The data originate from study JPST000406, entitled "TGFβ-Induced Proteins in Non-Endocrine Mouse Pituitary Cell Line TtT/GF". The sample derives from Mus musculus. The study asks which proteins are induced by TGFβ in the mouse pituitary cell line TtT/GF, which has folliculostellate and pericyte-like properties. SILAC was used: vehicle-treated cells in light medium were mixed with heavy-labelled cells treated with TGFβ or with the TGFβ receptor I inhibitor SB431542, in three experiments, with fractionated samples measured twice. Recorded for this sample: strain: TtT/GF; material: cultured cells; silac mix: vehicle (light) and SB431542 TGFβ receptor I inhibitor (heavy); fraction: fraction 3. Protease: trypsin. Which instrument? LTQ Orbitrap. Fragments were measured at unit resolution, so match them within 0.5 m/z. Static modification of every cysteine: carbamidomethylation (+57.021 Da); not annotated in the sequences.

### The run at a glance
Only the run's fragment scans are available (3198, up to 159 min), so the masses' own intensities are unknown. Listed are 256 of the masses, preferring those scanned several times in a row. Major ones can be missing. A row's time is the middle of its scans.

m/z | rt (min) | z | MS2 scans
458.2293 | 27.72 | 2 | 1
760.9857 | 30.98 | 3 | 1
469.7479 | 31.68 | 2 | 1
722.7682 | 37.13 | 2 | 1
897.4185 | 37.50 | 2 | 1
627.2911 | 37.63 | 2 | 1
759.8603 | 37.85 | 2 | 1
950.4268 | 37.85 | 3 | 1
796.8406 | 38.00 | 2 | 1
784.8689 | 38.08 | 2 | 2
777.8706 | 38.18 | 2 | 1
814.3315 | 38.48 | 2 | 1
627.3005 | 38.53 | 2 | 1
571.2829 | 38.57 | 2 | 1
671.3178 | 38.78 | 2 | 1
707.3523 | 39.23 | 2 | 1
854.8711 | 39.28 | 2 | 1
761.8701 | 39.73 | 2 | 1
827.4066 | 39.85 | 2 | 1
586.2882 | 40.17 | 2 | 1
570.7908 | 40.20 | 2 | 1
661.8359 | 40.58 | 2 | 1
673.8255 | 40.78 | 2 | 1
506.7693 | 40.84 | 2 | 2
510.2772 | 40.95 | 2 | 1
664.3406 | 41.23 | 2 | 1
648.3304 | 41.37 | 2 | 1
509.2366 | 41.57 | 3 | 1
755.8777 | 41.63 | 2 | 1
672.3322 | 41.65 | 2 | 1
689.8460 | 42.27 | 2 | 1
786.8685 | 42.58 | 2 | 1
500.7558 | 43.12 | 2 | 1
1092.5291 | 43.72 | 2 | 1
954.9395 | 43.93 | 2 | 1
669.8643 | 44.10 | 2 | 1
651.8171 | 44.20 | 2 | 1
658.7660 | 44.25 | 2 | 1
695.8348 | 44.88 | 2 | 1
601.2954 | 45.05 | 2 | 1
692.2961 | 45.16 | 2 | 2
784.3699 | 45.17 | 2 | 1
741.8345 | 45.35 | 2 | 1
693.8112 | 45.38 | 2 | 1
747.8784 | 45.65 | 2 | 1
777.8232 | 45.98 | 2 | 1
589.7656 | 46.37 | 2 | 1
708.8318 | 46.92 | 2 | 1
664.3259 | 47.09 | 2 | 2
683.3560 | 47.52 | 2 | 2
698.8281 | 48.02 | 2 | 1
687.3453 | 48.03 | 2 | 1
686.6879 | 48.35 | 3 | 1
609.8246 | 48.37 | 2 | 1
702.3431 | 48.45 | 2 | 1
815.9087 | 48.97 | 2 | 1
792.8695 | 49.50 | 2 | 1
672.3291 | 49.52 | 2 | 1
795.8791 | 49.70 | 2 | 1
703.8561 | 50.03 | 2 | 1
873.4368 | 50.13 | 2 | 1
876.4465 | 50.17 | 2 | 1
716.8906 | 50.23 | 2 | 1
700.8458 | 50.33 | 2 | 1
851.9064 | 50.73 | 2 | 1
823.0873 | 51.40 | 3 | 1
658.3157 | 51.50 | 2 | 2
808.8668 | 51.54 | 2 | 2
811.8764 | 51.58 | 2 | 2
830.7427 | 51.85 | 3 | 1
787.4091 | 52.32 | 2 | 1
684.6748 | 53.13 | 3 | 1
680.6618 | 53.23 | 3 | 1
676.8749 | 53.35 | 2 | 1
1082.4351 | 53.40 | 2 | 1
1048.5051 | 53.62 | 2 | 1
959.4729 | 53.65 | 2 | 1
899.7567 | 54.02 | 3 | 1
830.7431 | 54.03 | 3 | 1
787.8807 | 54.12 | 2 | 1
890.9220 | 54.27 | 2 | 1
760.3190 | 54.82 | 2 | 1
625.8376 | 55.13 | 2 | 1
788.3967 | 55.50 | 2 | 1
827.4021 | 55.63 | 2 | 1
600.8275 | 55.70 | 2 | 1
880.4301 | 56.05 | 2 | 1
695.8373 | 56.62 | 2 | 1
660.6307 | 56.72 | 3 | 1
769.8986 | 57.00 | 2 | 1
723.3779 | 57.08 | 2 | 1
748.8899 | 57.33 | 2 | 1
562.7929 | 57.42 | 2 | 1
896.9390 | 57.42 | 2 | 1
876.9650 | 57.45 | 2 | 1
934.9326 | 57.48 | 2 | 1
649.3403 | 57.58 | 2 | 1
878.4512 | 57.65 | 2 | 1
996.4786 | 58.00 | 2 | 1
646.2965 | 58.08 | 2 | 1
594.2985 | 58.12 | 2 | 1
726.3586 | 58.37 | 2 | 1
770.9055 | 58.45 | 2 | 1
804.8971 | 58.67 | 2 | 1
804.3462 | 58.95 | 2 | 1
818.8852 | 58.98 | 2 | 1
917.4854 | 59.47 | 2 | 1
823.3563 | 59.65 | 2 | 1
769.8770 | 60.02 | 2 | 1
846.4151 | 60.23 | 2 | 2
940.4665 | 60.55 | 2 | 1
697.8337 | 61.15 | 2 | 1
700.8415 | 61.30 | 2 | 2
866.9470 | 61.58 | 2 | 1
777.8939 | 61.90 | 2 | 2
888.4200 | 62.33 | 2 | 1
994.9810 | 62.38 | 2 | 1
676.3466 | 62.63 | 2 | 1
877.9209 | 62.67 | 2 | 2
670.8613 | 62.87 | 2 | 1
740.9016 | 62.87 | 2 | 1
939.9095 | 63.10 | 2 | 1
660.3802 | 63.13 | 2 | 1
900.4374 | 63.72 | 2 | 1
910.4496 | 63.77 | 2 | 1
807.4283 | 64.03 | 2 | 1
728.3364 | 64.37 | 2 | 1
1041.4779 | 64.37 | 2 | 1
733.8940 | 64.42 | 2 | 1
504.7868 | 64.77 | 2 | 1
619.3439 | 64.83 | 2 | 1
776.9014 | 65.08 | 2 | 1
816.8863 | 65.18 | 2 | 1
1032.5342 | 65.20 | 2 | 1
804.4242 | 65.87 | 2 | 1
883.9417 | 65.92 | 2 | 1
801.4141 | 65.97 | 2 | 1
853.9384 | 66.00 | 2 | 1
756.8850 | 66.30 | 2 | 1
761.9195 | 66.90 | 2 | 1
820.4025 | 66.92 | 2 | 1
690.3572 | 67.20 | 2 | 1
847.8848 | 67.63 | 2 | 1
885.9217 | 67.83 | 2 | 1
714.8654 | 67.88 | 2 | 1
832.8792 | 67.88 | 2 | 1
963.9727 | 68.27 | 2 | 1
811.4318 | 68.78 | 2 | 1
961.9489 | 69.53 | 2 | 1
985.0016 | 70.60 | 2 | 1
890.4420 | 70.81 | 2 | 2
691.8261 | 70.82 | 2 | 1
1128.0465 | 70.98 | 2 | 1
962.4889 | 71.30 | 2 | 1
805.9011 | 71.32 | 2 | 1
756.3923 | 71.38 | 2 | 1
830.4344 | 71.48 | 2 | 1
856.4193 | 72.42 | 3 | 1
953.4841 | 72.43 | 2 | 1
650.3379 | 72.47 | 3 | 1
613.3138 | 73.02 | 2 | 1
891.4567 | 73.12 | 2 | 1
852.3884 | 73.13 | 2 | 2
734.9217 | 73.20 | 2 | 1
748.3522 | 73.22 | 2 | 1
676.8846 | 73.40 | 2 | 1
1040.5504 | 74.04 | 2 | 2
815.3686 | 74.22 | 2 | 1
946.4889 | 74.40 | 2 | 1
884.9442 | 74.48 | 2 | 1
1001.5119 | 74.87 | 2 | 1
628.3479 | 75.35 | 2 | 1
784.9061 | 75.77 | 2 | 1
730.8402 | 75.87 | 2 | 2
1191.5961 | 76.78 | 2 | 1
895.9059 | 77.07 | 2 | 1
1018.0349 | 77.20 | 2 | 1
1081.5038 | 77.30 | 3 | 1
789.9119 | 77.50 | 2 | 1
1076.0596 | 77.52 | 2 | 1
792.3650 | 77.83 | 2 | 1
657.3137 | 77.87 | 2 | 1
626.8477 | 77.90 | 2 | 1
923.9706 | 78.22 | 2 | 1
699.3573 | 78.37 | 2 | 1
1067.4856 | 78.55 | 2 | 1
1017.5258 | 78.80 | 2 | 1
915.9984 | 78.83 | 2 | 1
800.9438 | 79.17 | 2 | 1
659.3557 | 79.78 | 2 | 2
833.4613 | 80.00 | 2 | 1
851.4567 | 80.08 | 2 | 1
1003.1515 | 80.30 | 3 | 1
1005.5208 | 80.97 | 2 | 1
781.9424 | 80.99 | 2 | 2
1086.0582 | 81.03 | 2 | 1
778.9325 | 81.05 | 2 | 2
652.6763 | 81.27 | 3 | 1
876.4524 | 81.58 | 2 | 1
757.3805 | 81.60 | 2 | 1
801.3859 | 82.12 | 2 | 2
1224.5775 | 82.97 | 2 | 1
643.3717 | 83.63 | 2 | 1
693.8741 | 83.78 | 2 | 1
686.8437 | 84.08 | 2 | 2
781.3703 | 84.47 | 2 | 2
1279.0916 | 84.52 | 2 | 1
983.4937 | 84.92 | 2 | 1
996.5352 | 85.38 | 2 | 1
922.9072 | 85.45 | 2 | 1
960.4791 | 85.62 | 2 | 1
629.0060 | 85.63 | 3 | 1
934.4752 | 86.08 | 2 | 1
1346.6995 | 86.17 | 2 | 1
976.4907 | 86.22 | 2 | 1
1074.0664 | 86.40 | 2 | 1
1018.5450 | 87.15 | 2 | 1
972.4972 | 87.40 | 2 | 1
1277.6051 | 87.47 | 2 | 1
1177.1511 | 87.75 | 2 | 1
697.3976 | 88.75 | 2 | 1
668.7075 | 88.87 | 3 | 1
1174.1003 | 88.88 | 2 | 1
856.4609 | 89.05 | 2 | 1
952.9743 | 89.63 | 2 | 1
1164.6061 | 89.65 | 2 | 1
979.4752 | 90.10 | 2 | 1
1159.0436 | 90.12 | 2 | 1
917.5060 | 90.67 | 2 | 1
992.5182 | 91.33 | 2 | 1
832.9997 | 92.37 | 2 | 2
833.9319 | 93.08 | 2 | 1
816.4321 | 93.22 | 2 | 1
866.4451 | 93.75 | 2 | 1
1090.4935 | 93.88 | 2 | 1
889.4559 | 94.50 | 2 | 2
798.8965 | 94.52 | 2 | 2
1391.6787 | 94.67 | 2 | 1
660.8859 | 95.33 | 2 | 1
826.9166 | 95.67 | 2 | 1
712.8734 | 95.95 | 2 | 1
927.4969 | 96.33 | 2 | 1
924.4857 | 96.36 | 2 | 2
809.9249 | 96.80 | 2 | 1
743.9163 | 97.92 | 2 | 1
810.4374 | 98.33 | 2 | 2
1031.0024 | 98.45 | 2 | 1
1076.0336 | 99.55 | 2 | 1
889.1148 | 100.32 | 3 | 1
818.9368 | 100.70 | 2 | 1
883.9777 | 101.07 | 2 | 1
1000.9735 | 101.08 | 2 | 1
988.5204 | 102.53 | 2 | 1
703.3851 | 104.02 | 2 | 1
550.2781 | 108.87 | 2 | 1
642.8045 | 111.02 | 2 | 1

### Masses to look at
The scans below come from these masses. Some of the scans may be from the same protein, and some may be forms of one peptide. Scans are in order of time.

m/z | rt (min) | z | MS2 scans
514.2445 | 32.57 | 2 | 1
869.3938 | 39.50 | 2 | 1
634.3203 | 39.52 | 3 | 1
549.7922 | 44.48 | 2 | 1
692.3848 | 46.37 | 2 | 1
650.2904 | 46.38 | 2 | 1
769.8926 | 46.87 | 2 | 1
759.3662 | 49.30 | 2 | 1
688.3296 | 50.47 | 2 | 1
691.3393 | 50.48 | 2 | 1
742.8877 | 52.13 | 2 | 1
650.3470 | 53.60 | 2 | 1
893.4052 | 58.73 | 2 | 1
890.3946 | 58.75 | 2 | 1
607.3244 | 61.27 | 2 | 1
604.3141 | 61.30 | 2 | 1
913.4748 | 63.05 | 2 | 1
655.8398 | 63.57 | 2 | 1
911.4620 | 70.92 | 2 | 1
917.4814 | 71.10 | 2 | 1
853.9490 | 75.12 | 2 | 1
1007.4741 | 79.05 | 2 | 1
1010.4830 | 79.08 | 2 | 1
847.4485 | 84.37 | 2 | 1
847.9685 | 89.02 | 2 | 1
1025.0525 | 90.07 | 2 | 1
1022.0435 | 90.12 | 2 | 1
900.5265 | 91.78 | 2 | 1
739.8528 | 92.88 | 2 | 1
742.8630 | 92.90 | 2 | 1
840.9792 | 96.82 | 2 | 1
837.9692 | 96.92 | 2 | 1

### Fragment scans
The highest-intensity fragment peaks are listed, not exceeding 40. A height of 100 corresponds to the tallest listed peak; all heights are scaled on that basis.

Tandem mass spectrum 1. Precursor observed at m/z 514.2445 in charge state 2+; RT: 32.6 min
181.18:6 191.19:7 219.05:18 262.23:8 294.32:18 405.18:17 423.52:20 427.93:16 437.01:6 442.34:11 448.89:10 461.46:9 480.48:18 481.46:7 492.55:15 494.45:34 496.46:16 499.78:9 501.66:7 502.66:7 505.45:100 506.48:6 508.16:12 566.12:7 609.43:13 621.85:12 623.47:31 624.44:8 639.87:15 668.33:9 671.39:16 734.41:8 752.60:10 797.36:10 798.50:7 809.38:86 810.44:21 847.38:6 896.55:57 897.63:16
Interpretation: MSGEEAEIR(+6.02)
Match confidence: very high, 99%
Alternative assignments: none
Source protein: ATP-dependent RNA helicase A (Dhx9, O70133)
Annotation:
181.18: y1
191.19: a2
219.05: b2
294.32: y2
405.18: b4
423.52: y3
448.89: y8^2+
494.45: y4
505.45: precursor-H2O^2+
623.47: y5
624.44: y5 M+1
734.41: b7
752.60: y6
809.38: y7
810.44: y7 M+1
847.38: b8
896.55: y8
897.63: y8 M+1

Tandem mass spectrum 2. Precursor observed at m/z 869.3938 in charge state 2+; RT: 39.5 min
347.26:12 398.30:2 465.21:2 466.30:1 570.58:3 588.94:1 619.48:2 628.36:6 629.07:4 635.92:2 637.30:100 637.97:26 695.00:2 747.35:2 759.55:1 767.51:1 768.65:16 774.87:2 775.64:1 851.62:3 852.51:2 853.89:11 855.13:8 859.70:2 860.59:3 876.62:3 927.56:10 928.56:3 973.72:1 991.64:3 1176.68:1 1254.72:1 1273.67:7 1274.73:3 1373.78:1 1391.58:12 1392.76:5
Interpretation: SDFDPGQDTYQHPPK(+6.02)
Match confidence: very high, 99%
Alternative assignments: none
Source protein: Aconitate hydratase, mitochondrial (Aco2, Q99KI0)
Annotation:
347.26: y3
465.21: b4
628.36: y11-H2O^2+
637.30: y11^2+
695.00: y12^2+
747.35: b7
768.65: y13^2+
860.59: precursor-H2O^2+
876.62: y7
991.64: y8
1273.67: y11
1274.73: y11 M+1
1391.58: b12
1392.76: b12 M+1

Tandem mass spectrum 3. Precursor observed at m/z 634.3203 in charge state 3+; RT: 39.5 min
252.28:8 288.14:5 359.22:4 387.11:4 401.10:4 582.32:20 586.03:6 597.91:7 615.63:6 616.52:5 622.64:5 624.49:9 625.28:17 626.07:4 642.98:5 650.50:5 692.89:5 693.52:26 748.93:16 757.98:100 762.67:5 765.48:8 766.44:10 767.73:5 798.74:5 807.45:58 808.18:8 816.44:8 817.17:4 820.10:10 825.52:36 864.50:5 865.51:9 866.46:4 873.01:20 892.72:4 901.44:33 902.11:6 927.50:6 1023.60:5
Interpretation: VGMVETNSQDR(+6.02)PVDDVK(+6.02)
Match confidence: very high, 99%
Alternative assignments: none
Source protein: Peptidyl-prolyl cis-trans isomerase-like 1 (Ppil1, Q9D0W5)
Annotation:
252.28: y2
288.14: b3
359.22: a4
387.11: b4
582.32: y15^3+
586.03: y10^2+
642.98: y11^2+
693.52: y12^2+
748.93: y13-H2O^2+
757.98: y13^2+
807.45: y14^2+
816.44: b15-H2O^2+
825.52: b15^2+
873.01: y15^2+
901.44: y16^2+

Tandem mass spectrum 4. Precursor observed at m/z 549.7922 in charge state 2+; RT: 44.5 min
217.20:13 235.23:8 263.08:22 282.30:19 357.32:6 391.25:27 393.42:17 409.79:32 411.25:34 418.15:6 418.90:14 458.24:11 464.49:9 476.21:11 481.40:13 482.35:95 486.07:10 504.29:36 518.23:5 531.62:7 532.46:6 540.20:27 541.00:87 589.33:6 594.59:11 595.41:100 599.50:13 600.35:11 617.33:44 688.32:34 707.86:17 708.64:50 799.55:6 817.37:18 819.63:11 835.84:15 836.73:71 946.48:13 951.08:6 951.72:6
Interpretation: FDQLLAEEK(+6.02)
Match confidence: very high, 99%
Alternative assignments: none
Source protein: Myosin-9 (Myh9, Q8VDD5) (or a close relative)
Annotation:
235.23: a2
263.08: b2
282.30: y2
391.25: b3
411.25: y3
418.90: y7^2+
476.21: y8^2+ or a4
482.35: y4
504.29: b4
541.00: precursor-H2O^2+
589.33: a5
595.41: y5
617.33: b5
688.32: b6
708.64: y6
799.55: b7-H2O
817.37: b7
946.48: b8
951.72: y8

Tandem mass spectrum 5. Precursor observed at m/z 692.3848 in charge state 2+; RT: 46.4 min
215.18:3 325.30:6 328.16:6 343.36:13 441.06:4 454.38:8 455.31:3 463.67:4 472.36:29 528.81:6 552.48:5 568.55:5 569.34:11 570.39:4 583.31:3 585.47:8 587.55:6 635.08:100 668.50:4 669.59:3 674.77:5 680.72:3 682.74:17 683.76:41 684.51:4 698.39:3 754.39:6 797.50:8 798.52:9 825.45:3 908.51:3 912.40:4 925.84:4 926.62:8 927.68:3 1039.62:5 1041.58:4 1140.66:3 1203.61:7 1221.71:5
Interpretation: DVLLQVEDER(+6.02)R(+6.02)
Match confidence: very high, 99%
Alternative assignments: none
Source protein: Myosin-9 (Myh9, Q8VDD5)
Annotation:
215.18: b2
325.30: y2-H2O
328.16: b3
343.36: y2
454.38: y3-H2O
472.36: y3
528.81: y8^2+
552.48: b5-NH3
569.34: b5
585.47: y9^2+
635.08: y10^2+
668.50: b6
683.76: precursor-H2O^2+
698.39: y5-H2O
798.52: y6-NH3
912.40: b8
926.62: y7-NH3
927.68: y7-NH3 M+1
1039.62: y8-NH3
1041.58: b9
1203.61: b10

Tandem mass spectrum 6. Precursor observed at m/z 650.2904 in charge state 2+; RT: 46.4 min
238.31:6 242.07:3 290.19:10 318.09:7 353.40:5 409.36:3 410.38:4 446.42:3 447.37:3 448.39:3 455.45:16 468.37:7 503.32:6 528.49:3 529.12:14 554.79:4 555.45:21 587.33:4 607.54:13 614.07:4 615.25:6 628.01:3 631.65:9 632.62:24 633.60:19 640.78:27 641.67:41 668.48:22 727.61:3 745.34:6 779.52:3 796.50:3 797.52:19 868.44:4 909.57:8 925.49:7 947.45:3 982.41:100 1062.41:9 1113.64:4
Interpretation: WMGGAELSDDGR(+6.02)
Match confidence: very high, 99%
Alternative assignments: none
Source protein: Prolyl endopeptidase (Prep, Q9QUR6)
Annotation:
238.31: y2
290.19: a2
318.09: b2
353.40: y3
468.37: y4
503.32: b5
555.45: y5
632.62: b6
641.67: precursor-H2O^2+
668.48: y6
727.61: b7-H2O
745.34: b7
779.52: y7-H2O
797.52: y7
868.44: y8
925.49: y9
947.45: b9
982.41: y10
1062.41: b10
1113.64: y11

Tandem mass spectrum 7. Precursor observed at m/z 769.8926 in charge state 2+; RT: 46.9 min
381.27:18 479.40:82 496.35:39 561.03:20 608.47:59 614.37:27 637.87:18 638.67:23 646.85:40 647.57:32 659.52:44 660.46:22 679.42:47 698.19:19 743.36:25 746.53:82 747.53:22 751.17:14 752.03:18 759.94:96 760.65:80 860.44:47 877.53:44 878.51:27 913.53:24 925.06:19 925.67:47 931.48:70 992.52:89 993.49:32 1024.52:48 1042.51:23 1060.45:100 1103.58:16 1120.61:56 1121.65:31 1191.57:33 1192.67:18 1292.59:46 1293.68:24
Interpretation: TGQEVVFVAEPDNK(+6.02)
Match confidence: high, 90%
Alternative assignments: none
Source protein: Dolichyl-diphosphooligosaccharide--protein glycosyltransferase subunit 2 (Rpn2, Q9DBG6)
Annotation:
479.40: y4
608.47: y5
614.37: b6
679.42: y6
743.36: b7-H2O
760.65: precursor-H2O^2+
860.44: b8
913.53: b9-H2O
925.67: y8
931.48: b9
1024.52: y9
1042.51: b10-H2O
1060.45: b10

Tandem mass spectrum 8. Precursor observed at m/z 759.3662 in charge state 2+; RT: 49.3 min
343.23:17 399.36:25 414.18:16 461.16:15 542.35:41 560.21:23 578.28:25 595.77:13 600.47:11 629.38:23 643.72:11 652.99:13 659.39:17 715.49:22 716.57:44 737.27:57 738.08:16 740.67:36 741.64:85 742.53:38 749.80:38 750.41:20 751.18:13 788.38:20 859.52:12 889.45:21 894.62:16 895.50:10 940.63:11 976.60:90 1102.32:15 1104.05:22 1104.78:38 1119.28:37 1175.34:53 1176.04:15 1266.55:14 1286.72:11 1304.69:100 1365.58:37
Interpretation: NVEAQSTEEMFVK(+6.02)
Match confidence: very high, 99%
Alternative assignments: none
Source protein: Leukocyte surface antigen CD47 (Cd47, Q61735)
Annotation:
343.23: b3
399.36: y3
414.18: b4
542.35: b5
629.38: b6
652.99: y11^2+
659.39: y5
750.41: precursor-H2O^2+
788.38: y6
859.52: b8
889.45: y7
976.60: y8
1104.78: y9
1119.28: b10
1175.34: y10
1266.55: b11
1286.72: y11-H2O
1304.69: y11
1365.58: b12

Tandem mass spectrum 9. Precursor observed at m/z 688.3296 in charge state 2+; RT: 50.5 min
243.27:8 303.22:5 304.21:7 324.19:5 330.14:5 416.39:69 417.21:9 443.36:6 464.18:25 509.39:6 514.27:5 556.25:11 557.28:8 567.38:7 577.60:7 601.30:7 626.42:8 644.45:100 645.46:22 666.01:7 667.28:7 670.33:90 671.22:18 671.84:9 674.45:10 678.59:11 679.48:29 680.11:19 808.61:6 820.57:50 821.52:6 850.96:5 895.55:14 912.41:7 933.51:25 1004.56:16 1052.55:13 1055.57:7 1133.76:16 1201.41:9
Interpretation: LEEALENLCER
Match confidence: very high, 99%
Alternative assignments: none
Source protein: Protein canopy homolog 4 (Cnpy4, Q8BQ47)
Annotation:
243.27: b2
304.21: y2
443.36: b4
464.18: y3
556.25: b5
567.38: y9^2+
667.28: b6-H2O
674.45: y5-NH3
679.48: precursor-H2O^2+
820.57: y6
821.52: y6 M+1
895.55: b8-NH3
912.41: b8
933.51: y7
1004.56: y8
1055.57: b9-NH3
1133.76: y9
1201.41: b10

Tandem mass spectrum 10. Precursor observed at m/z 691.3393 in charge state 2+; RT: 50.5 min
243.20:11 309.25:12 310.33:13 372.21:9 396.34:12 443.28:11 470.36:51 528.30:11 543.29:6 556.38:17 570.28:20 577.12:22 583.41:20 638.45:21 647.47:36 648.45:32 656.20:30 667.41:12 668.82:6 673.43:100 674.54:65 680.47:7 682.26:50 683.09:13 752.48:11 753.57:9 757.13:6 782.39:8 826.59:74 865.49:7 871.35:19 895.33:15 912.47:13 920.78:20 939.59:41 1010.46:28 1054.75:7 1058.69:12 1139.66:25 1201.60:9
Against scan 9, the neutral mass is about 6.02 Da heavier. The peaks in common include scan 9's b2, b4, b5, b8 and b10. Shifted by that mass: scan 9's y2 to 310.33, y3 to 470.36, y6 to 826.59, y7 to 939.59, y8 to 1010.46.
Interpretation: LEEALENLCER(+6.02)
Match confidence: very high, 99%
Alternative assignments: none
Source protein: Protein canopy homolog 4 (Cnpy4, Q8BQ47)
Annotation:
243.20: b2
310.33: y2
372.21: b3
443.28: b4
470.36: y3
556.38: b5
570.28: y9^2+
583.41: y4
667.41: b6-H2O
680.47: y5-NH3
682.26: precursor-H2O^2+
782.39: b7-NH3
826.59: y6
912.47: b8
939.59: y7
1010.46: y8
1054.75: b9-H2O
1139.66: y9
1201.60: b10

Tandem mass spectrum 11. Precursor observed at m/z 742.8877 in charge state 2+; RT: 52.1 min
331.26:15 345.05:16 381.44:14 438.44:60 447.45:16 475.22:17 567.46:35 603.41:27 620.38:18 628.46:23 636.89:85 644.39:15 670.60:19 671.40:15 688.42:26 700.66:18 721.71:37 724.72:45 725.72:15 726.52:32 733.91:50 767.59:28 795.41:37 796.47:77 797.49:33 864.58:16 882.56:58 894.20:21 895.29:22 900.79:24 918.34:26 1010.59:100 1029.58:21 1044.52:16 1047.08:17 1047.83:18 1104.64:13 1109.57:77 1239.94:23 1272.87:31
Interpretation: VLYVQDSLEGEAR(+6.02)
Match confidence: very high, 99%
Alternative assignments: none
Source protein: Prolyl endopeptidase (Prep, Q9QUR6)
Annotation:
381.44: y3
438.44: y4
447.45: a4
475.22: b4
567.46: y5
603.41: b5
636.89: y11^2+
733.91: precursor-H2O^2+
767.59: y7
864.58: y8-H2O
882.56: y8
1010.59: y9
1029.58: b9-H2O
1047.83: b9
1104.64: b10
1109.57: y10
1272.87: y11

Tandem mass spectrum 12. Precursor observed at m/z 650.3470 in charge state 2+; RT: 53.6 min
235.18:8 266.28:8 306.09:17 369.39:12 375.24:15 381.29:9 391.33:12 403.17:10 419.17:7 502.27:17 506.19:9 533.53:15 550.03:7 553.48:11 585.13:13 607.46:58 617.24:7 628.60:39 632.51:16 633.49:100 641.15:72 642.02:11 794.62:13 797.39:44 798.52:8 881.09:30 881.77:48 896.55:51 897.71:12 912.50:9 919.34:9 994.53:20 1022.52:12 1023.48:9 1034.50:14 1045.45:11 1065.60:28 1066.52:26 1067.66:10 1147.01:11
Interpretation: YAALSDQGLDIK(+6.02)
Match confidence: very high, 99%
Alternative assignments: none
Source protein: Isoform 3 of Palladin (Palld, Q9ET54-3) (or a close relative)
Annotation:
235.18: b2
266.28: y2
306.09: b3
381.29: y3
391.33: a4
419.17: b4
506.19: b5
533.53: y10^2+
641.15: precursor-H2O^2+
794.62: y7
881.77: y8
919.34: b9
994.53: y9
1034.50: b10
1065.60: y10

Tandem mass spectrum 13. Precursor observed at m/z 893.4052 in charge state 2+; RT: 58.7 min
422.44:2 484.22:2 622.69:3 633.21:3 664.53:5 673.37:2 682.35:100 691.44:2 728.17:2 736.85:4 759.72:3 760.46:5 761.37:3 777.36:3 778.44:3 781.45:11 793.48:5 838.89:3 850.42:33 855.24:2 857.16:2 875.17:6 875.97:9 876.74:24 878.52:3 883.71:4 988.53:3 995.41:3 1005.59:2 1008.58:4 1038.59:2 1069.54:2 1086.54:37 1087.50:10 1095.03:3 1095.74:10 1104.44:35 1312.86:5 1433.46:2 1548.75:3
Interpretation: EALCGCSLNVPTMDGR(+6.02)
Match confidence: very high, 99%
Alternative assignments: none
Source protein: DnaJ homolog subfamily B member 4 (Dnajb4, Q9D832)
Annotation:
484.22: y4
664.53: y6-H2O
673.37: b6-H2O
682.35: y6
736.85: y13^2+
760.46: b7-H2O
761.37: b7-H2O M+1
781.45: y7
793.48: y14^2+
878.52: y8-NH3
988.53: b9-NH3
1005.59: b9
1008.58: y9
1086.54: b10-H2O
1095.74: y10
1104.44: b10
1312.86: y12
1433.46: b13
1548.75: b14

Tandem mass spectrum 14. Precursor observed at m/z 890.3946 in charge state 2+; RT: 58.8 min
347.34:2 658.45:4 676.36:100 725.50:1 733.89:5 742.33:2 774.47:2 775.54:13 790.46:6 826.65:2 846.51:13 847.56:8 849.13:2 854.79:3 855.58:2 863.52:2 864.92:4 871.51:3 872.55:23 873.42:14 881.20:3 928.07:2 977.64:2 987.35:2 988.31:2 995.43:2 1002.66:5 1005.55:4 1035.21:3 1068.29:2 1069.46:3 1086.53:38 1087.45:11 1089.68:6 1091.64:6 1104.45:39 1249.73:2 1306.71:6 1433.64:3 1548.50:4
Compared with scan 13, the neutral mass is about 6.02 Da lighter. Recurring here: scan 13's b9, b10 and b13. Shifted by that mass: scan 13's y6 to 676.36, y7 to 775.54, y9 to 1002.66, y10 to 1089.68, y12 to 1306.71.
Interpretation: EALCGCSLNVPTMDGR
Match confidence: very high, 99%
Alternative assignments: none
Source protein: DnaJ homolog subfamily B member 4 (Dnajb4, Q9D832)
Annotation:
347.34: y3
658.45: y6-H2O
676.36: y6
733.89: y13^2+
775.54: y7
790.46: y14^2+
871.51: y8-H2O
872.55: y8-NH3
977.64: a9
988.31: b9-NH3
1002.66: y9
1005.55: b9
1086.53: b10-H2O
1087.45: b10-H2O M+1
1089.68: y10
1104.45: b10
1249.73: y11
1306.71: y12
1433.64: b13

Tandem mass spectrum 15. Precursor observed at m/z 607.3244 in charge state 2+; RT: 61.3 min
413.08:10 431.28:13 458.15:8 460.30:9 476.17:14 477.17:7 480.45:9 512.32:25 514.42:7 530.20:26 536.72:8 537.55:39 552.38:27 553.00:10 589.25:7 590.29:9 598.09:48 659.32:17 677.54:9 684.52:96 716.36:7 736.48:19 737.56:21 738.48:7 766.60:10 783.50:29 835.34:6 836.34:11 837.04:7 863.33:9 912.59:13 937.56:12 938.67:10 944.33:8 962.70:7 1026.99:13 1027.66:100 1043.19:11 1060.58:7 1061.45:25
Interpretation: SVDEVFGEVVK(+6.02)
Match confidence: very high, 99%
Alternative assignments: none
Source protein: UMP-CMP kinase (Cmpk1, Q9DBP5)
Annotation:
413.08: b4-H2O
431.28: b4
480.45: y4
512.32: b5-H2O
514.42: y9^2+
530.20: b5
537.55: y5
598.09: precursor-H2O^2+
659.32: b6-H2O
677.54: b6
684.52: y6
716.36: b7-H2O
766.60: y7-NH3
783.50: y7
835.34: a8
863.33: b8
912.59: y8
944.33: b9-H2O
962.70: b9
1027.66: y9
1061.45: b10

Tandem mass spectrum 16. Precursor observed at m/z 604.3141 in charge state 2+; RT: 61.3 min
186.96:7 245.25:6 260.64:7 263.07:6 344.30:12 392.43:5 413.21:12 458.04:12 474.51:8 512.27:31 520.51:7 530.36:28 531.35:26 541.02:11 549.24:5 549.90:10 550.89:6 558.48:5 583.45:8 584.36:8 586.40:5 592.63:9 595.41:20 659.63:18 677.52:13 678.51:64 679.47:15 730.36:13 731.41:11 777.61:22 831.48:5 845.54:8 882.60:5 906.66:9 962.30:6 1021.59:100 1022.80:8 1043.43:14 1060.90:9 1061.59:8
Relative to scan 15, this peptide measures about 6.02 Da lighter. Shared peaks include that scan's b5, b6 and b10. Shifted by that mass: scan 15's y4 to 474.51, y6 to 678.51, y7 to 777.61, y8 to 906.66, y9 to 1021.59.
Interpretation: SVDEVFGEVVK
Match confidence: very high, 99%
Alternative assignments: none
Source protein: UMP-CMP kinase (Cmpk1, Q9DBP5)
Annotation:
413.21: b4-H2O
474.51: y4
512.27: b5-H2O
530.36: b5
595.41: precursor-H2O^2+
677.52: b6
678.51: y6
679.47: y6 M+1
777.61: y7
845.54: b8-H2O
906.66: y8
1021.59: y9
1061.59: b10

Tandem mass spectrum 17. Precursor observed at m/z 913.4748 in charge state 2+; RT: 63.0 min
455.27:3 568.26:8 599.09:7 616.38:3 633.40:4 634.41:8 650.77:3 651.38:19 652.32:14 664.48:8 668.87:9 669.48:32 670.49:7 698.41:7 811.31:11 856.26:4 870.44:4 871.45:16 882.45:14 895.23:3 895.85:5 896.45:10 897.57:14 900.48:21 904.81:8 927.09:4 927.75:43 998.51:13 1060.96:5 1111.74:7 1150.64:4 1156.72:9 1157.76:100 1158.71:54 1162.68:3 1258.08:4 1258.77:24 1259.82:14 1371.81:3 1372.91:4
Interpretation: DGPNALTPPPTTPEWVK(+6.02)
Match confidence: high, 90%
Alternative assignments: none
Source protein: Sodium/potassium-transporting ATPase subunit alpha-1 (Atp1a1, Q8VDN2) (or a close relative)
Annotation:
455.27: b5
568.26: b6
651.38: b7-H2O
664.48: y5
669.48: b7
670.49: b7 M+1
856.26: y16^2+
1157.76: y10
1158.71: y10 M+1
1162.68: b12
1258.77: y11

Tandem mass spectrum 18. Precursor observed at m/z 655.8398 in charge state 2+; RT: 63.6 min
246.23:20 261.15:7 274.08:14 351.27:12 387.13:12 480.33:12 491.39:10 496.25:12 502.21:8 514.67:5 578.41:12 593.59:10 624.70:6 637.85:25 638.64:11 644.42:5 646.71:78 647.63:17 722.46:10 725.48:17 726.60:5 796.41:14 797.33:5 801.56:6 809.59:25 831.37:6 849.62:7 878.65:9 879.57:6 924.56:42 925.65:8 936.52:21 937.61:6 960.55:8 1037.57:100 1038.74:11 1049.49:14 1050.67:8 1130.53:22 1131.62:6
Interpretation: CILDSELEGIR(+6.02)
Match confidence: very high, 99%
Alternative assignments: none
Source protein: 2-amino-3-ketobutyrate coenzyme A ligase, mitochondrial (Gcat, O88986)
Annotation:
246.23: a2
274.08: b2
351.27: y3
387.13: b3
480.33: y4
502.21: b4
593.59: y5
646.71: precursor-H2O^2+
722.46: y6
809.59: y7
831.37: b7
924.56: y8
925.65: y8 M+1
960.55: b8
1037.57: y9
1038.74: y9 M+1
1130.53: b10
1131.62: b10 M+1

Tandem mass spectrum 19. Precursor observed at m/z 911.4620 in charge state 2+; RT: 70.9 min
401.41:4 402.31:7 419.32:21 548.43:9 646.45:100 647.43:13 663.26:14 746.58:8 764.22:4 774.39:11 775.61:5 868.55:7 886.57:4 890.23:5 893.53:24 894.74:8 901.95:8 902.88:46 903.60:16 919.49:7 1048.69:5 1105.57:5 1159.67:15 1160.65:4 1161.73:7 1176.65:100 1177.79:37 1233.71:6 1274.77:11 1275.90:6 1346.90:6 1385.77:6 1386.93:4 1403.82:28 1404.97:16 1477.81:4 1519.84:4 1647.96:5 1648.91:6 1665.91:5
Interpretation: RFDEILEASDGIMVAR
Match confidence: very high, 99%
Alternative assignments: none
Source protein: Pyruvate kinase PKM (Pkm, P52480)
Annotation:
401.41: b3-H2O
402.31: b3-NH3
419.32: b3
548.43: b4
646.45: y6
647.43: y6 M+1
746.58: a6
774.39: b6
886.57: b7-NH3
902.88: precursor-H2O^2+
903.60: b7
919.49: y9
1048.69: y10
1159.67: b10-NH3
1160.65: b10-NH3 M+1
1161.73: y11
1176.65: b10
1177.79: b10 M+1
1233.71: b11
1274.77: y12
1275.90: y12 M+1
1346.90: b12
1385.77: y13-H2O
1386.93: y13-H2O M+1
1403.82: y13
1404.97: y13 M+1
1477.81: b13
1648.91: y15-NH3
1665.91: y15

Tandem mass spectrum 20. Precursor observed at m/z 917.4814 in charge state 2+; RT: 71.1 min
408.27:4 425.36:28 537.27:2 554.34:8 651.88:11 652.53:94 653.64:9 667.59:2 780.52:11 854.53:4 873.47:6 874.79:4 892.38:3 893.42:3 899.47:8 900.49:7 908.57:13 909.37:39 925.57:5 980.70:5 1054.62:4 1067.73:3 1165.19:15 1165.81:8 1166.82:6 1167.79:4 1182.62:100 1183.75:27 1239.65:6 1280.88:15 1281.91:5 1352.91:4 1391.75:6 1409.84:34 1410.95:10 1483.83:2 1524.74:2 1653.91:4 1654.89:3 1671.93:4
Interpretation: R(+6.02)FDEILEASDGIMVAR(+6.02)
Match confidence: very high, 99%
Alternative assignments: none
Source protein: Pyruvate kinase PKM (Pkm, P52480)
Annotation:
408.27: b3-NH3
425.36: b3
537.27: b4-NH3
554.34: b4
652.53: y6
653.64: y6 M+1
667.59: b5
780.52: b6
854.53: y8
892.38: b7-NH3
925.57: y9
980.70: b8
1054.62: y10
1067.73: b9
1182.62: b10
1183.75: b10 M+1
1239.65: b11
1280.88: y12
1281.91: y12 M+1
1352.91: b12
1391.75: y13-H2O
1409.84: y13
1410.95: y13 M+1
1483.83: b13
1524.74: y14
1671.93: y15

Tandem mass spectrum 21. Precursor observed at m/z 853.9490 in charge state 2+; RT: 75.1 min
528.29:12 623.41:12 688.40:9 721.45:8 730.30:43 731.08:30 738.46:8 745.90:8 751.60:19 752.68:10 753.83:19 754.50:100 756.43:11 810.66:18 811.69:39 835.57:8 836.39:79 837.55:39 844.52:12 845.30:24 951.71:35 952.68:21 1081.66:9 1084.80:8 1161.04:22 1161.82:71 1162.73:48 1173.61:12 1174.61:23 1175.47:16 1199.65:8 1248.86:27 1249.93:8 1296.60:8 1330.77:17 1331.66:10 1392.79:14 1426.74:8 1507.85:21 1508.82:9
Interpretation: AQDGSSPLSLQDLIEK(+6.02)
Match confidence: very high, 99%
Alternative assignments: none
Source protein: Protein transport protein Sec31A (Sec31a, Q3UPL0)
Annotation:
528.29: b6-H2O
623.41: y5
738.46: b8-H2O
751.60: y6
752.68: y6 M+1
754.50: y14^2+
756.43: b8
845.30: precursor-H2O^2+
951.71: y8
952.68: y8 M+1
1084.80: b11
1161.82: y10
1162.73: y10 M+1
1199.65: b12
1248.86: y11
1249.93: y11 M+1
1392.79: y13
1507.85: y14
1508.82: y14 M+1

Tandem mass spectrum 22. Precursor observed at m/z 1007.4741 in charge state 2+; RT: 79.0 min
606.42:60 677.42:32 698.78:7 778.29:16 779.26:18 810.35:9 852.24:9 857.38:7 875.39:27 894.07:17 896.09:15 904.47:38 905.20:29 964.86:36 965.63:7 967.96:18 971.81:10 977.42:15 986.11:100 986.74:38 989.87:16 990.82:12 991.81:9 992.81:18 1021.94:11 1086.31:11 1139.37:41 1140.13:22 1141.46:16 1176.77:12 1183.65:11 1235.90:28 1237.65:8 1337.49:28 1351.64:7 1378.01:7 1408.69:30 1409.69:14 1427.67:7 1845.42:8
Interpretation: GADCCVLVFDVTAPNTFK
Match confidence: high, 90%
Alternative assignments: none
Source protein: Ras-related protein Rab-7a (Rab7a, P51150)
Annotation:
606.42: y5
677.42: y6
778.29: y7
857.38: b8-H2O
875.39: b8
992.81: y9
1139.37: y10
1337.49: b12
1351.64: y12
1408.69: b13
1409.69: b13 M+1

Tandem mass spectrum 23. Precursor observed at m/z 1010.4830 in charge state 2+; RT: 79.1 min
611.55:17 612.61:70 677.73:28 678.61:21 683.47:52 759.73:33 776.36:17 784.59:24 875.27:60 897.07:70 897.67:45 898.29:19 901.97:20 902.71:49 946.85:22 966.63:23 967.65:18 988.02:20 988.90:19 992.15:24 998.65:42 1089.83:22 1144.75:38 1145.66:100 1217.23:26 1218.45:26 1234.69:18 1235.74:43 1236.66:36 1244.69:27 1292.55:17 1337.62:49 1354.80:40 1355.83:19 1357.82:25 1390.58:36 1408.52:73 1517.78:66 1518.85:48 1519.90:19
Compared with scan 22, the neutral mass is about 6.02 Da heavier. The peaks in common include scan 22's b8, b12 and b13. Moved by the same mass: scan 22's y5 to 612.61, y6 to 683.47, y7 to 784.59, y9 to 998.65, y10 to 1145.66.
Interpretation: GADCCVLVFDVTAPNTFK(+6.02)
Match confidence: high, 90%
Alternative assignments: none
Source protein: Ras-related protein Rab-7a (Rab7a, P51150)
Annotation:
612.61: y5
683.47: y6
776.36: b7
784.59: y7
875.27: b8
946.85: y16^2+
998.65: y9
1145.66: y10
1244.69: y11
1337.62: b12
1357.82: y12
1390.58: b13-H2O
1408.52: b13

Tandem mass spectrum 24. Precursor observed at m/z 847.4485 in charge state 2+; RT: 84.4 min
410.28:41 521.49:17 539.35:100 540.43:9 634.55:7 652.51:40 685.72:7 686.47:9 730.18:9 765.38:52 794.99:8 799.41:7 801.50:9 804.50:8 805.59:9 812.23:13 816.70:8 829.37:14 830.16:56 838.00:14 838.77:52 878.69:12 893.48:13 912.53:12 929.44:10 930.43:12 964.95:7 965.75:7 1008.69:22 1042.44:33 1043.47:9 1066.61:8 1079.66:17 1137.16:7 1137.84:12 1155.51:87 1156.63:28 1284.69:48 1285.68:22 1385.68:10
Interpretation: CVLELADQILETQR(+6.02)
Match confidence: very high, 99%
Alternative assignments: none
Source protein: Intercellular adhesion molecule 1 (Icam1, P13597)
Annotation:
410.28: y3
539.35: y4
540.43: y4 M+1
634.55: y5-H2O
652.51: y5
686.47: b6
765.38: y6
801.50: b7
838.77: precursor-H2O^2+
893.48: y7
912.53: b8-NH3
929.44: b8
1008.69: y8
1042.44: b9
1043.47: b9 M+1
1079.66: y9
1155.51: b10
1156.63: b10 M+1
1284.69: b11
1285.68: b11 M+1
1385.68: b12

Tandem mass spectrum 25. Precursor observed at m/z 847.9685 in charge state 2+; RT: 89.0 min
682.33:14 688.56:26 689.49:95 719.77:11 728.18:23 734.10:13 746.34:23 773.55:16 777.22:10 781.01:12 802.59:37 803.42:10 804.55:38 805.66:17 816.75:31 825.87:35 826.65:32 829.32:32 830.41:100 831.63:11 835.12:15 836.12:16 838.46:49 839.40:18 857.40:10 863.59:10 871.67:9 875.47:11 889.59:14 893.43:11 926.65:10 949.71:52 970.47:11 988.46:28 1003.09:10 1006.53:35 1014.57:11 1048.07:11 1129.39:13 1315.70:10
Interpretation: TSEAEDIFIPVLNIK(+6.02)
Match confidence: high, 85%
Alternative assignments: none of these, very low, 15%
Source protein: Exopolyphosphatase PRUNE1 (Prune1, Q8BIW1)
Annotation:
689.49: y6
746.34: b7
802.59: y7
803.42: y7 M+1
875.47: b8-H2O
893.43: b8
949.71: y8
988.46: b9-H2O
1006.53: b9
1315.70: b12

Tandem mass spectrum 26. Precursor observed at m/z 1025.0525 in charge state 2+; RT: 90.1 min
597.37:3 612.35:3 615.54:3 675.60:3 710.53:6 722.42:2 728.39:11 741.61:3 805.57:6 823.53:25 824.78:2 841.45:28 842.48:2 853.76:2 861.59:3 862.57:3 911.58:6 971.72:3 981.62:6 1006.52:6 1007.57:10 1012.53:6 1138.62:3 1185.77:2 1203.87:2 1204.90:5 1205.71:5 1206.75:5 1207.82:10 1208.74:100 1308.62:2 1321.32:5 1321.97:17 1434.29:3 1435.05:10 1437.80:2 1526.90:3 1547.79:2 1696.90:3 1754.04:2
Interpretation: ATSELILLPVTGLECVGDR(+6.02)
Match confidence: very high, 99%
Alternative assignments: none
Source protein: tRNA (34-2'-O)-methyltransferase regulator WDR6 (Wdr6, Q99ME2)
Annotation:
597.37: b6-H2O
612.35: y5
615.54: b6
710.53: b7-H2O
728.39: b7
741.61: y6
823.53: b8-H2O
841.45: b8
842.48: b8 M+1
911.58: y8
1012.53: y9
1138.62: b11
1208.74: y11
1321.97: y12
1435.05: y13
1437.80: b14
1547.79: y14
1696.90: b16
1754.04: b17

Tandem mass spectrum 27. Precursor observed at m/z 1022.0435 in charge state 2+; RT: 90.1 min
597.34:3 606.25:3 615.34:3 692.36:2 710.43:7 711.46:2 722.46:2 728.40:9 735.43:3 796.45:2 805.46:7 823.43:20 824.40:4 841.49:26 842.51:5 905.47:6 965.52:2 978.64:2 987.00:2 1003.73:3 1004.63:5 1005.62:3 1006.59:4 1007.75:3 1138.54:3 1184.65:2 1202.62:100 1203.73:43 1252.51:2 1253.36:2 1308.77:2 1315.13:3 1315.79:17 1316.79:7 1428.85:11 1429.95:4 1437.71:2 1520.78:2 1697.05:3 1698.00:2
Against scan 26, the neutral mass is about 6.02 Da lighter. The peaks in common include that scan's b6, b7, b8, b11, b14 and b16. Shifted by that mass: that scan's y5 to 606.25, y6 to 735.43, y8 to 905.47, y9 to 1006.59, y11 to 1202.62.
Interpretation: ATSELILLPVTGLECVGDR
Match confidence: very high, 99%
Alternative assignments: none
Source protein: tRNA (34-2'-O)-methyltransferase regulator WDR6 (Wdr6, Q99ME2)
Annotation:
597.34: b6-H2O
606.25: y5
615.34: b6
710.43: b7-H2O
711.46: b7-H2O M+1
728.40: b7
735.43: y6
823.43: b8-H2O
824.40: b8-H2O M+1
841.49: b8
842.51: b8 M+1
905.47: y8
1006.59: y9
1007.75: y9 M+1
1138.54: b11
1184.65: y11-H2O
1202.62: y11
1203.73: y11 M+1
1308.77: b13
1315.79: y12
1316.79: y12 M+1
1428.85: y13
1429.95: y13 M+1
1437.71: b14
1697.05: b16
1698.00: b16 M+1

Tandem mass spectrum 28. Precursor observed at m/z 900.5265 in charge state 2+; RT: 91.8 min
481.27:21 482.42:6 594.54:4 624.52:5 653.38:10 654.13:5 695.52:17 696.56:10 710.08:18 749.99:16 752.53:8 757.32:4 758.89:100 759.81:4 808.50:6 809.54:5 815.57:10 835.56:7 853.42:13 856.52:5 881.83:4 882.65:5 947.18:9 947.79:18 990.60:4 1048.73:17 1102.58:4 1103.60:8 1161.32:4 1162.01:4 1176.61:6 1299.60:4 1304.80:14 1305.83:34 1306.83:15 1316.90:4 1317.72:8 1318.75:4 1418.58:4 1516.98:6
Interpretation: GLLPEELTPLILETQK(+6.02)
Match confidence: very high, 99%
Alternative assignments: none
Source protein: Electron transfer flavoprotein subunit alpha, mitochondrial (Etfa, Q99LC5)
Annotation:
624.52: y5
749.99: y13-H2O^2+
752.53: b7
758.89: y13^2+
815.57: y14^2+
835.56: b8-H2O
853.42: b8
947.79: y8
1048.73: y9
1176.61: b11
1516.98: y13

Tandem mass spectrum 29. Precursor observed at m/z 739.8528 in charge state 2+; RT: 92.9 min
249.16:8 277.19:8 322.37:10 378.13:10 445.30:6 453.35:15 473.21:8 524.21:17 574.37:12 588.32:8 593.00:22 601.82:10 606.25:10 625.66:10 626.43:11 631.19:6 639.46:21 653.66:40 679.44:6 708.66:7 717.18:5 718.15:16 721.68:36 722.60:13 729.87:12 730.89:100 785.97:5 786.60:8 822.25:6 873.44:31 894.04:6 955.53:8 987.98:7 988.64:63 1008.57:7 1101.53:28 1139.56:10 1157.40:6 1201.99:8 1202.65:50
Interpretation: YLTLDSFDAMFR
Match confidence: very high, 99%
Alternative assignments: none
Source protein: Cytoplasmic FMR1-interacting protein 1 (Cyfip1, Q7TMB8)
Annotation:
249.16: a2
277.19: b2
322.37: y2
378.13: b3
453.35: y3
473.21: b4-H2O
524.21: y4
588.32: b5-H2O
593.00: y10-H2O^2+
601.82: y10^2+
606.25: b5
639.46: y5
730.89: precursor-H2O^2+
786.60: y6
873.44: y7
955.53: b8
988.64: y8
1008.57: b9-H2O
1101.53: y9
1139.56: b10-H2O
1157.40: b10
1202.65: y10

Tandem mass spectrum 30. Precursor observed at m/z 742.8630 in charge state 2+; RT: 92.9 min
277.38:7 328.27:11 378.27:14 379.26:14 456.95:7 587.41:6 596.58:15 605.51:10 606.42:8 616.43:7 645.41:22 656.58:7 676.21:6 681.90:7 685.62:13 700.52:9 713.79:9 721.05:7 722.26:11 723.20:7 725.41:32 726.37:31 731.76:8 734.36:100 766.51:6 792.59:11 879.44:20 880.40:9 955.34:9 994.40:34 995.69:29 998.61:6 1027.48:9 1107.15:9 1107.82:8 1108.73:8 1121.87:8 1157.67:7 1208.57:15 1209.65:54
Relative to scan 29, this peptide measures about 6.02 Da heavier. The peaks in common include scan 29's b2, b3, b8 and b10. Moved by the same mass: that scan's y2 to 328.27, y5 to 645.41, y6 to 792.59, y7 to 879.44, y8 to 994.40.
Interpretation: YLTLDSFDAMFR(+6.02)
Match confidence: very high, 99%
Alternative assignments: none
Source protein: Cytoplasmic FMR1-interacting protein 1 (Cyfip1, Q7TMB8)
Annotation:
277.38: b2
328.27: y2
378.27: b3
645.41: y5
792.59: y6
879.44: y7
880.40: y7 M+1
955.34: b8
994.40: y8
998.61: a9
1107.82: y9
1157.67: b10
1208.57: y10

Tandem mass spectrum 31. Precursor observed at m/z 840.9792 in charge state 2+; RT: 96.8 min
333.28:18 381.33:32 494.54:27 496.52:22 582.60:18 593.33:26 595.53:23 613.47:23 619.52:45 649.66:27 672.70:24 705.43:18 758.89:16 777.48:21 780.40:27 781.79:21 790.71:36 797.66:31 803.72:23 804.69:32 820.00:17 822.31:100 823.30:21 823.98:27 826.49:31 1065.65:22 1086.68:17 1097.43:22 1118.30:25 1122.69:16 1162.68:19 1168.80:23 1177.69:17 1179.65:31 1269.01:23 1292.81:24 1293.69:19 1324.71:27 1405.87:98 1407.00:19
Interpretation: FQILNDEIITILDK(+6.02)
Match confidence: very high, 99%
Alternative assignments: none
Source protein: Cytoplasmic FMR1-interacting protein 1 (Cyfip1, Q7TMB8)
Annotation:
381.33: y3
494.54: y4
595.53: y5
1065.65: y9
1086.68: b9
1162.68: y10-NH3
1179.65: y10
1292.81: y11
1293.69: y11 M+1
1405.87: y12
1407.00: y12 M+1

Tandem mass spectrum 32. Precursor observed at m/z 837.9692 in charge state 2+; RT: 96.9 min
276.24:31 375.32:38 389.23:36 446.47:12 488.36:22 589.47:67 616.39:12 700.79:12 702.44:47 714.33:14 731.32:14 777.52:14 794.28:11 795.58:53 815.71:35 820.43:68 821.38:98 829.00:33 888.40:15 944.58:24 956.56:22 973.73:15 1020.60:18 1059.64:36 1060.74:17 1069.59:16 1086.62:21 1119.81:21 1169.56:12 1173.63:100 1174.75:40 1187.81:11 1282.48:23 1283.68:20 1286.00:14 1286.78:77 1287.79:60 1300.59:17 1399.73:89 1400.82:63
Relative to scan 31, the neutral mass is about 6.02 Da lighter. Recurring here: scan 31's b9. Moved by the same mass: that scan's y3 to 375.32, y4 to 488.36, y5 to 589.47, y9 to 1059.64, y10 to 1173.63.
Interpretation: FQILNDEIITILDK
Match confidence: very high, 99%
Alternative assignments: none
Source protein: Cytoplasmic FMR1-interacting protein 1 (Cyfip1, Q7TMB8)
Annotation:
276.24: b2
375.32: y3
389.23: b3
488.36: y4
589.47: y5
616.39: b5
700.79: y12^2+
702.44: y6
714.33: b6-NH3
731.32: b6
815.71: y7
829.00: precursor-H2O^2+
944.58: y8
956.56: b8-NH3
1059.64: y9
1060.74: y9 M+1
1069.59: b9-NH3
1086.62: b9
1173.63: y10
1174.75: y10 M+1
1187.81: b10
1286.78: y11
1287.79: y11 M+1
1399.73: y12
1400.82: y12 M+1

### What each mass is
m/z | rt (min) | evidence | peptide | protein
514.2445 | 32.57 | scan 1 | MSGEEAEIR(+6.02) | Dhx9
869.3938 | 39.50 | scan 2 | SDFDPGQDTYQHPPK(+6.02) | Aco2
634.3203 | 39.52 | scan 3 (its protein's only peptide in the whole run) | VGMVETNSQDR(+6.02)PVDDVK(+6.02) | Ppil1 (rests on one peptide)
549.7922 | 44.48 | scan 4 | FDQLLAEEK(+6.02) | Myh9 (or a close relative)
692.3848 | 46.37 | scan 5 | DVLLQVEDER(+6.02)R(+6.02) | Myh9
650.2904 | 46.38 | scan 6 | WMGGAELSDDGR(+6.02) | Prep
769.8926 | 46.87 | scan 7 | TGQEVVFVAEPDNK(+6.02) | Rpn2
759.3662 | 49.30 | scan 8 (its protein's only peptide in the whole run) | NVEAQSTEEMFVK(+6.02) | Cd47 (rests on one peptide)
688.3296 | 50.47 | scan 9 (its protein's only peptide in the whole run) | LEEALENLCER | Cnpy4 (rests on one peptide)
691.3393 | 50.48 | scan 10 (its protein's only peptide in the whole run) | LEEALENLCER(+6.02) | Cnpy4 (rests on one peptide)
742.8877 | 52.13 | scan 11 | VLYVQDSLEGEAR(+6.02) | Prep
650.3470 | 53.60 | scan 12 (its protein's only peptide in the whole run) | YAALSDQGLDIK(+6.02) | Palld (or a close relative) (rests on one peptide)
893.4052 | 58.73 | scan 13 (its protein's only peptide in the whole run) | EALCGCSLNVPTMDGR(+6.02) | Dnajb4 (rests on one peptide)
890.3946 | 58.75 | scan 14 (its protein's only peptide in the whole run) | EALCGCSLNVPTMDGR | Dnajb4 (rests on one peptide)
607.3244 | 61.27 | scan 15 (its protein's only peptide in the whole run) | SVDEVFGEVVK(+6.02) | Cmpk1 (rests on one peptide)
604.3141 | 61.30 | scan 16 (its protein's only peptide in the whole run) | SVDEVFGEVVK | Cmpk1 (rests on one peptide)
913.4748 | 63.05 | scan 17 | DGPNALTPPPTTPEWVK(+6.02) | Atp1a1 (or a close relative)
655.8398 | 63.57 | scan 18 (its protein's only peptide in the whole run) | CILDSELEGIR(+6.02) | Gcat (rests on one peptide)
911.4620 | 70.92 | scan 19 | RFDEILEASDGIMVAR | Pkm
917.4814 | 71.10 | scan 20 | R(+6.02)FDEILEASDGIMVAR(+6.02) | Pkm
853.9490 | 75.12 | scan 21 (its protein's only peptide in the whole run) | AQDGSSPLSLQDLIEK(+6.02) | Sec31a (rests on one peptide)
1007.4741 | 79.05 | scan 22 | GADCCVLVFDVTAPNTFK | Rab7a
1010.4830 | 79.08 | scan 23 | GADCCVLVFDVTAPNTFK(+6.02) | Rab7a
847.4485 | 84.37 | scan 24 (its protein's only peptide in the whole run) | CVLELADQILETQR(+6.02) | Icam1 (rests on one peptide)
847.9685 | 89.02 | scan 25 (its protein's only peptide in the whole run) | TSEAEDIFIPVLNIK(+6.02) | Prune1 (rests on one peptide)
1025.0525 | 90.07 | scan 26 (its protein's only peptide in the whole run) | ATSELILLPVTGLECVGDR(+6.02) | Wdr6 (rests on one peptide)
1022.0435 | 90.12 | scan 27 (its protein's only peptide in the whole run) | ATSELILLPVTGLECVGDR | Wdr6 (rests on one peptide)
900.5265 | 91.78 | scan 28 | GLLPEELTPLILETQK(+6.02) | Etfa
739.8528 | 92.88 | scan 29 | YLTLDSFDAMFR | Cyfip1
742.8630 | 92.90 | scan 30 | YLTLDSFDAMFR(+6.02) | Cyfip1
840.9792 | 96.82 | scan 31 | FQILNDEIITILDK(+6.02) | Cyfip1
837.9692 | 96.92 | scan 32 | FQILNDEIITILDK | Cyfip1

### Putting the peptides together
- Scans 4 and 5: 2 peptides of Myosin-9 (Myh9, Q8VDD5). These scans cover residues 1446-1454 and 1846-1856 of its 1960 residues. 1 of the peptides could also come from a close relative.
- Scans 6 and 11: 2 peptides of Prolyl endopeptidase (Prep, Q9QUR6). These scans cover residues 99-111 and 234-245 of its 710 residues.
- Scans 29, 30, 31 and 32: 2 peptides of Cytoplasmic FMR1-interacting protein 1 (Cyfip1, Q7TMB8). These scans cover residues 815-826 and 1211-1224 of its 1253 residues.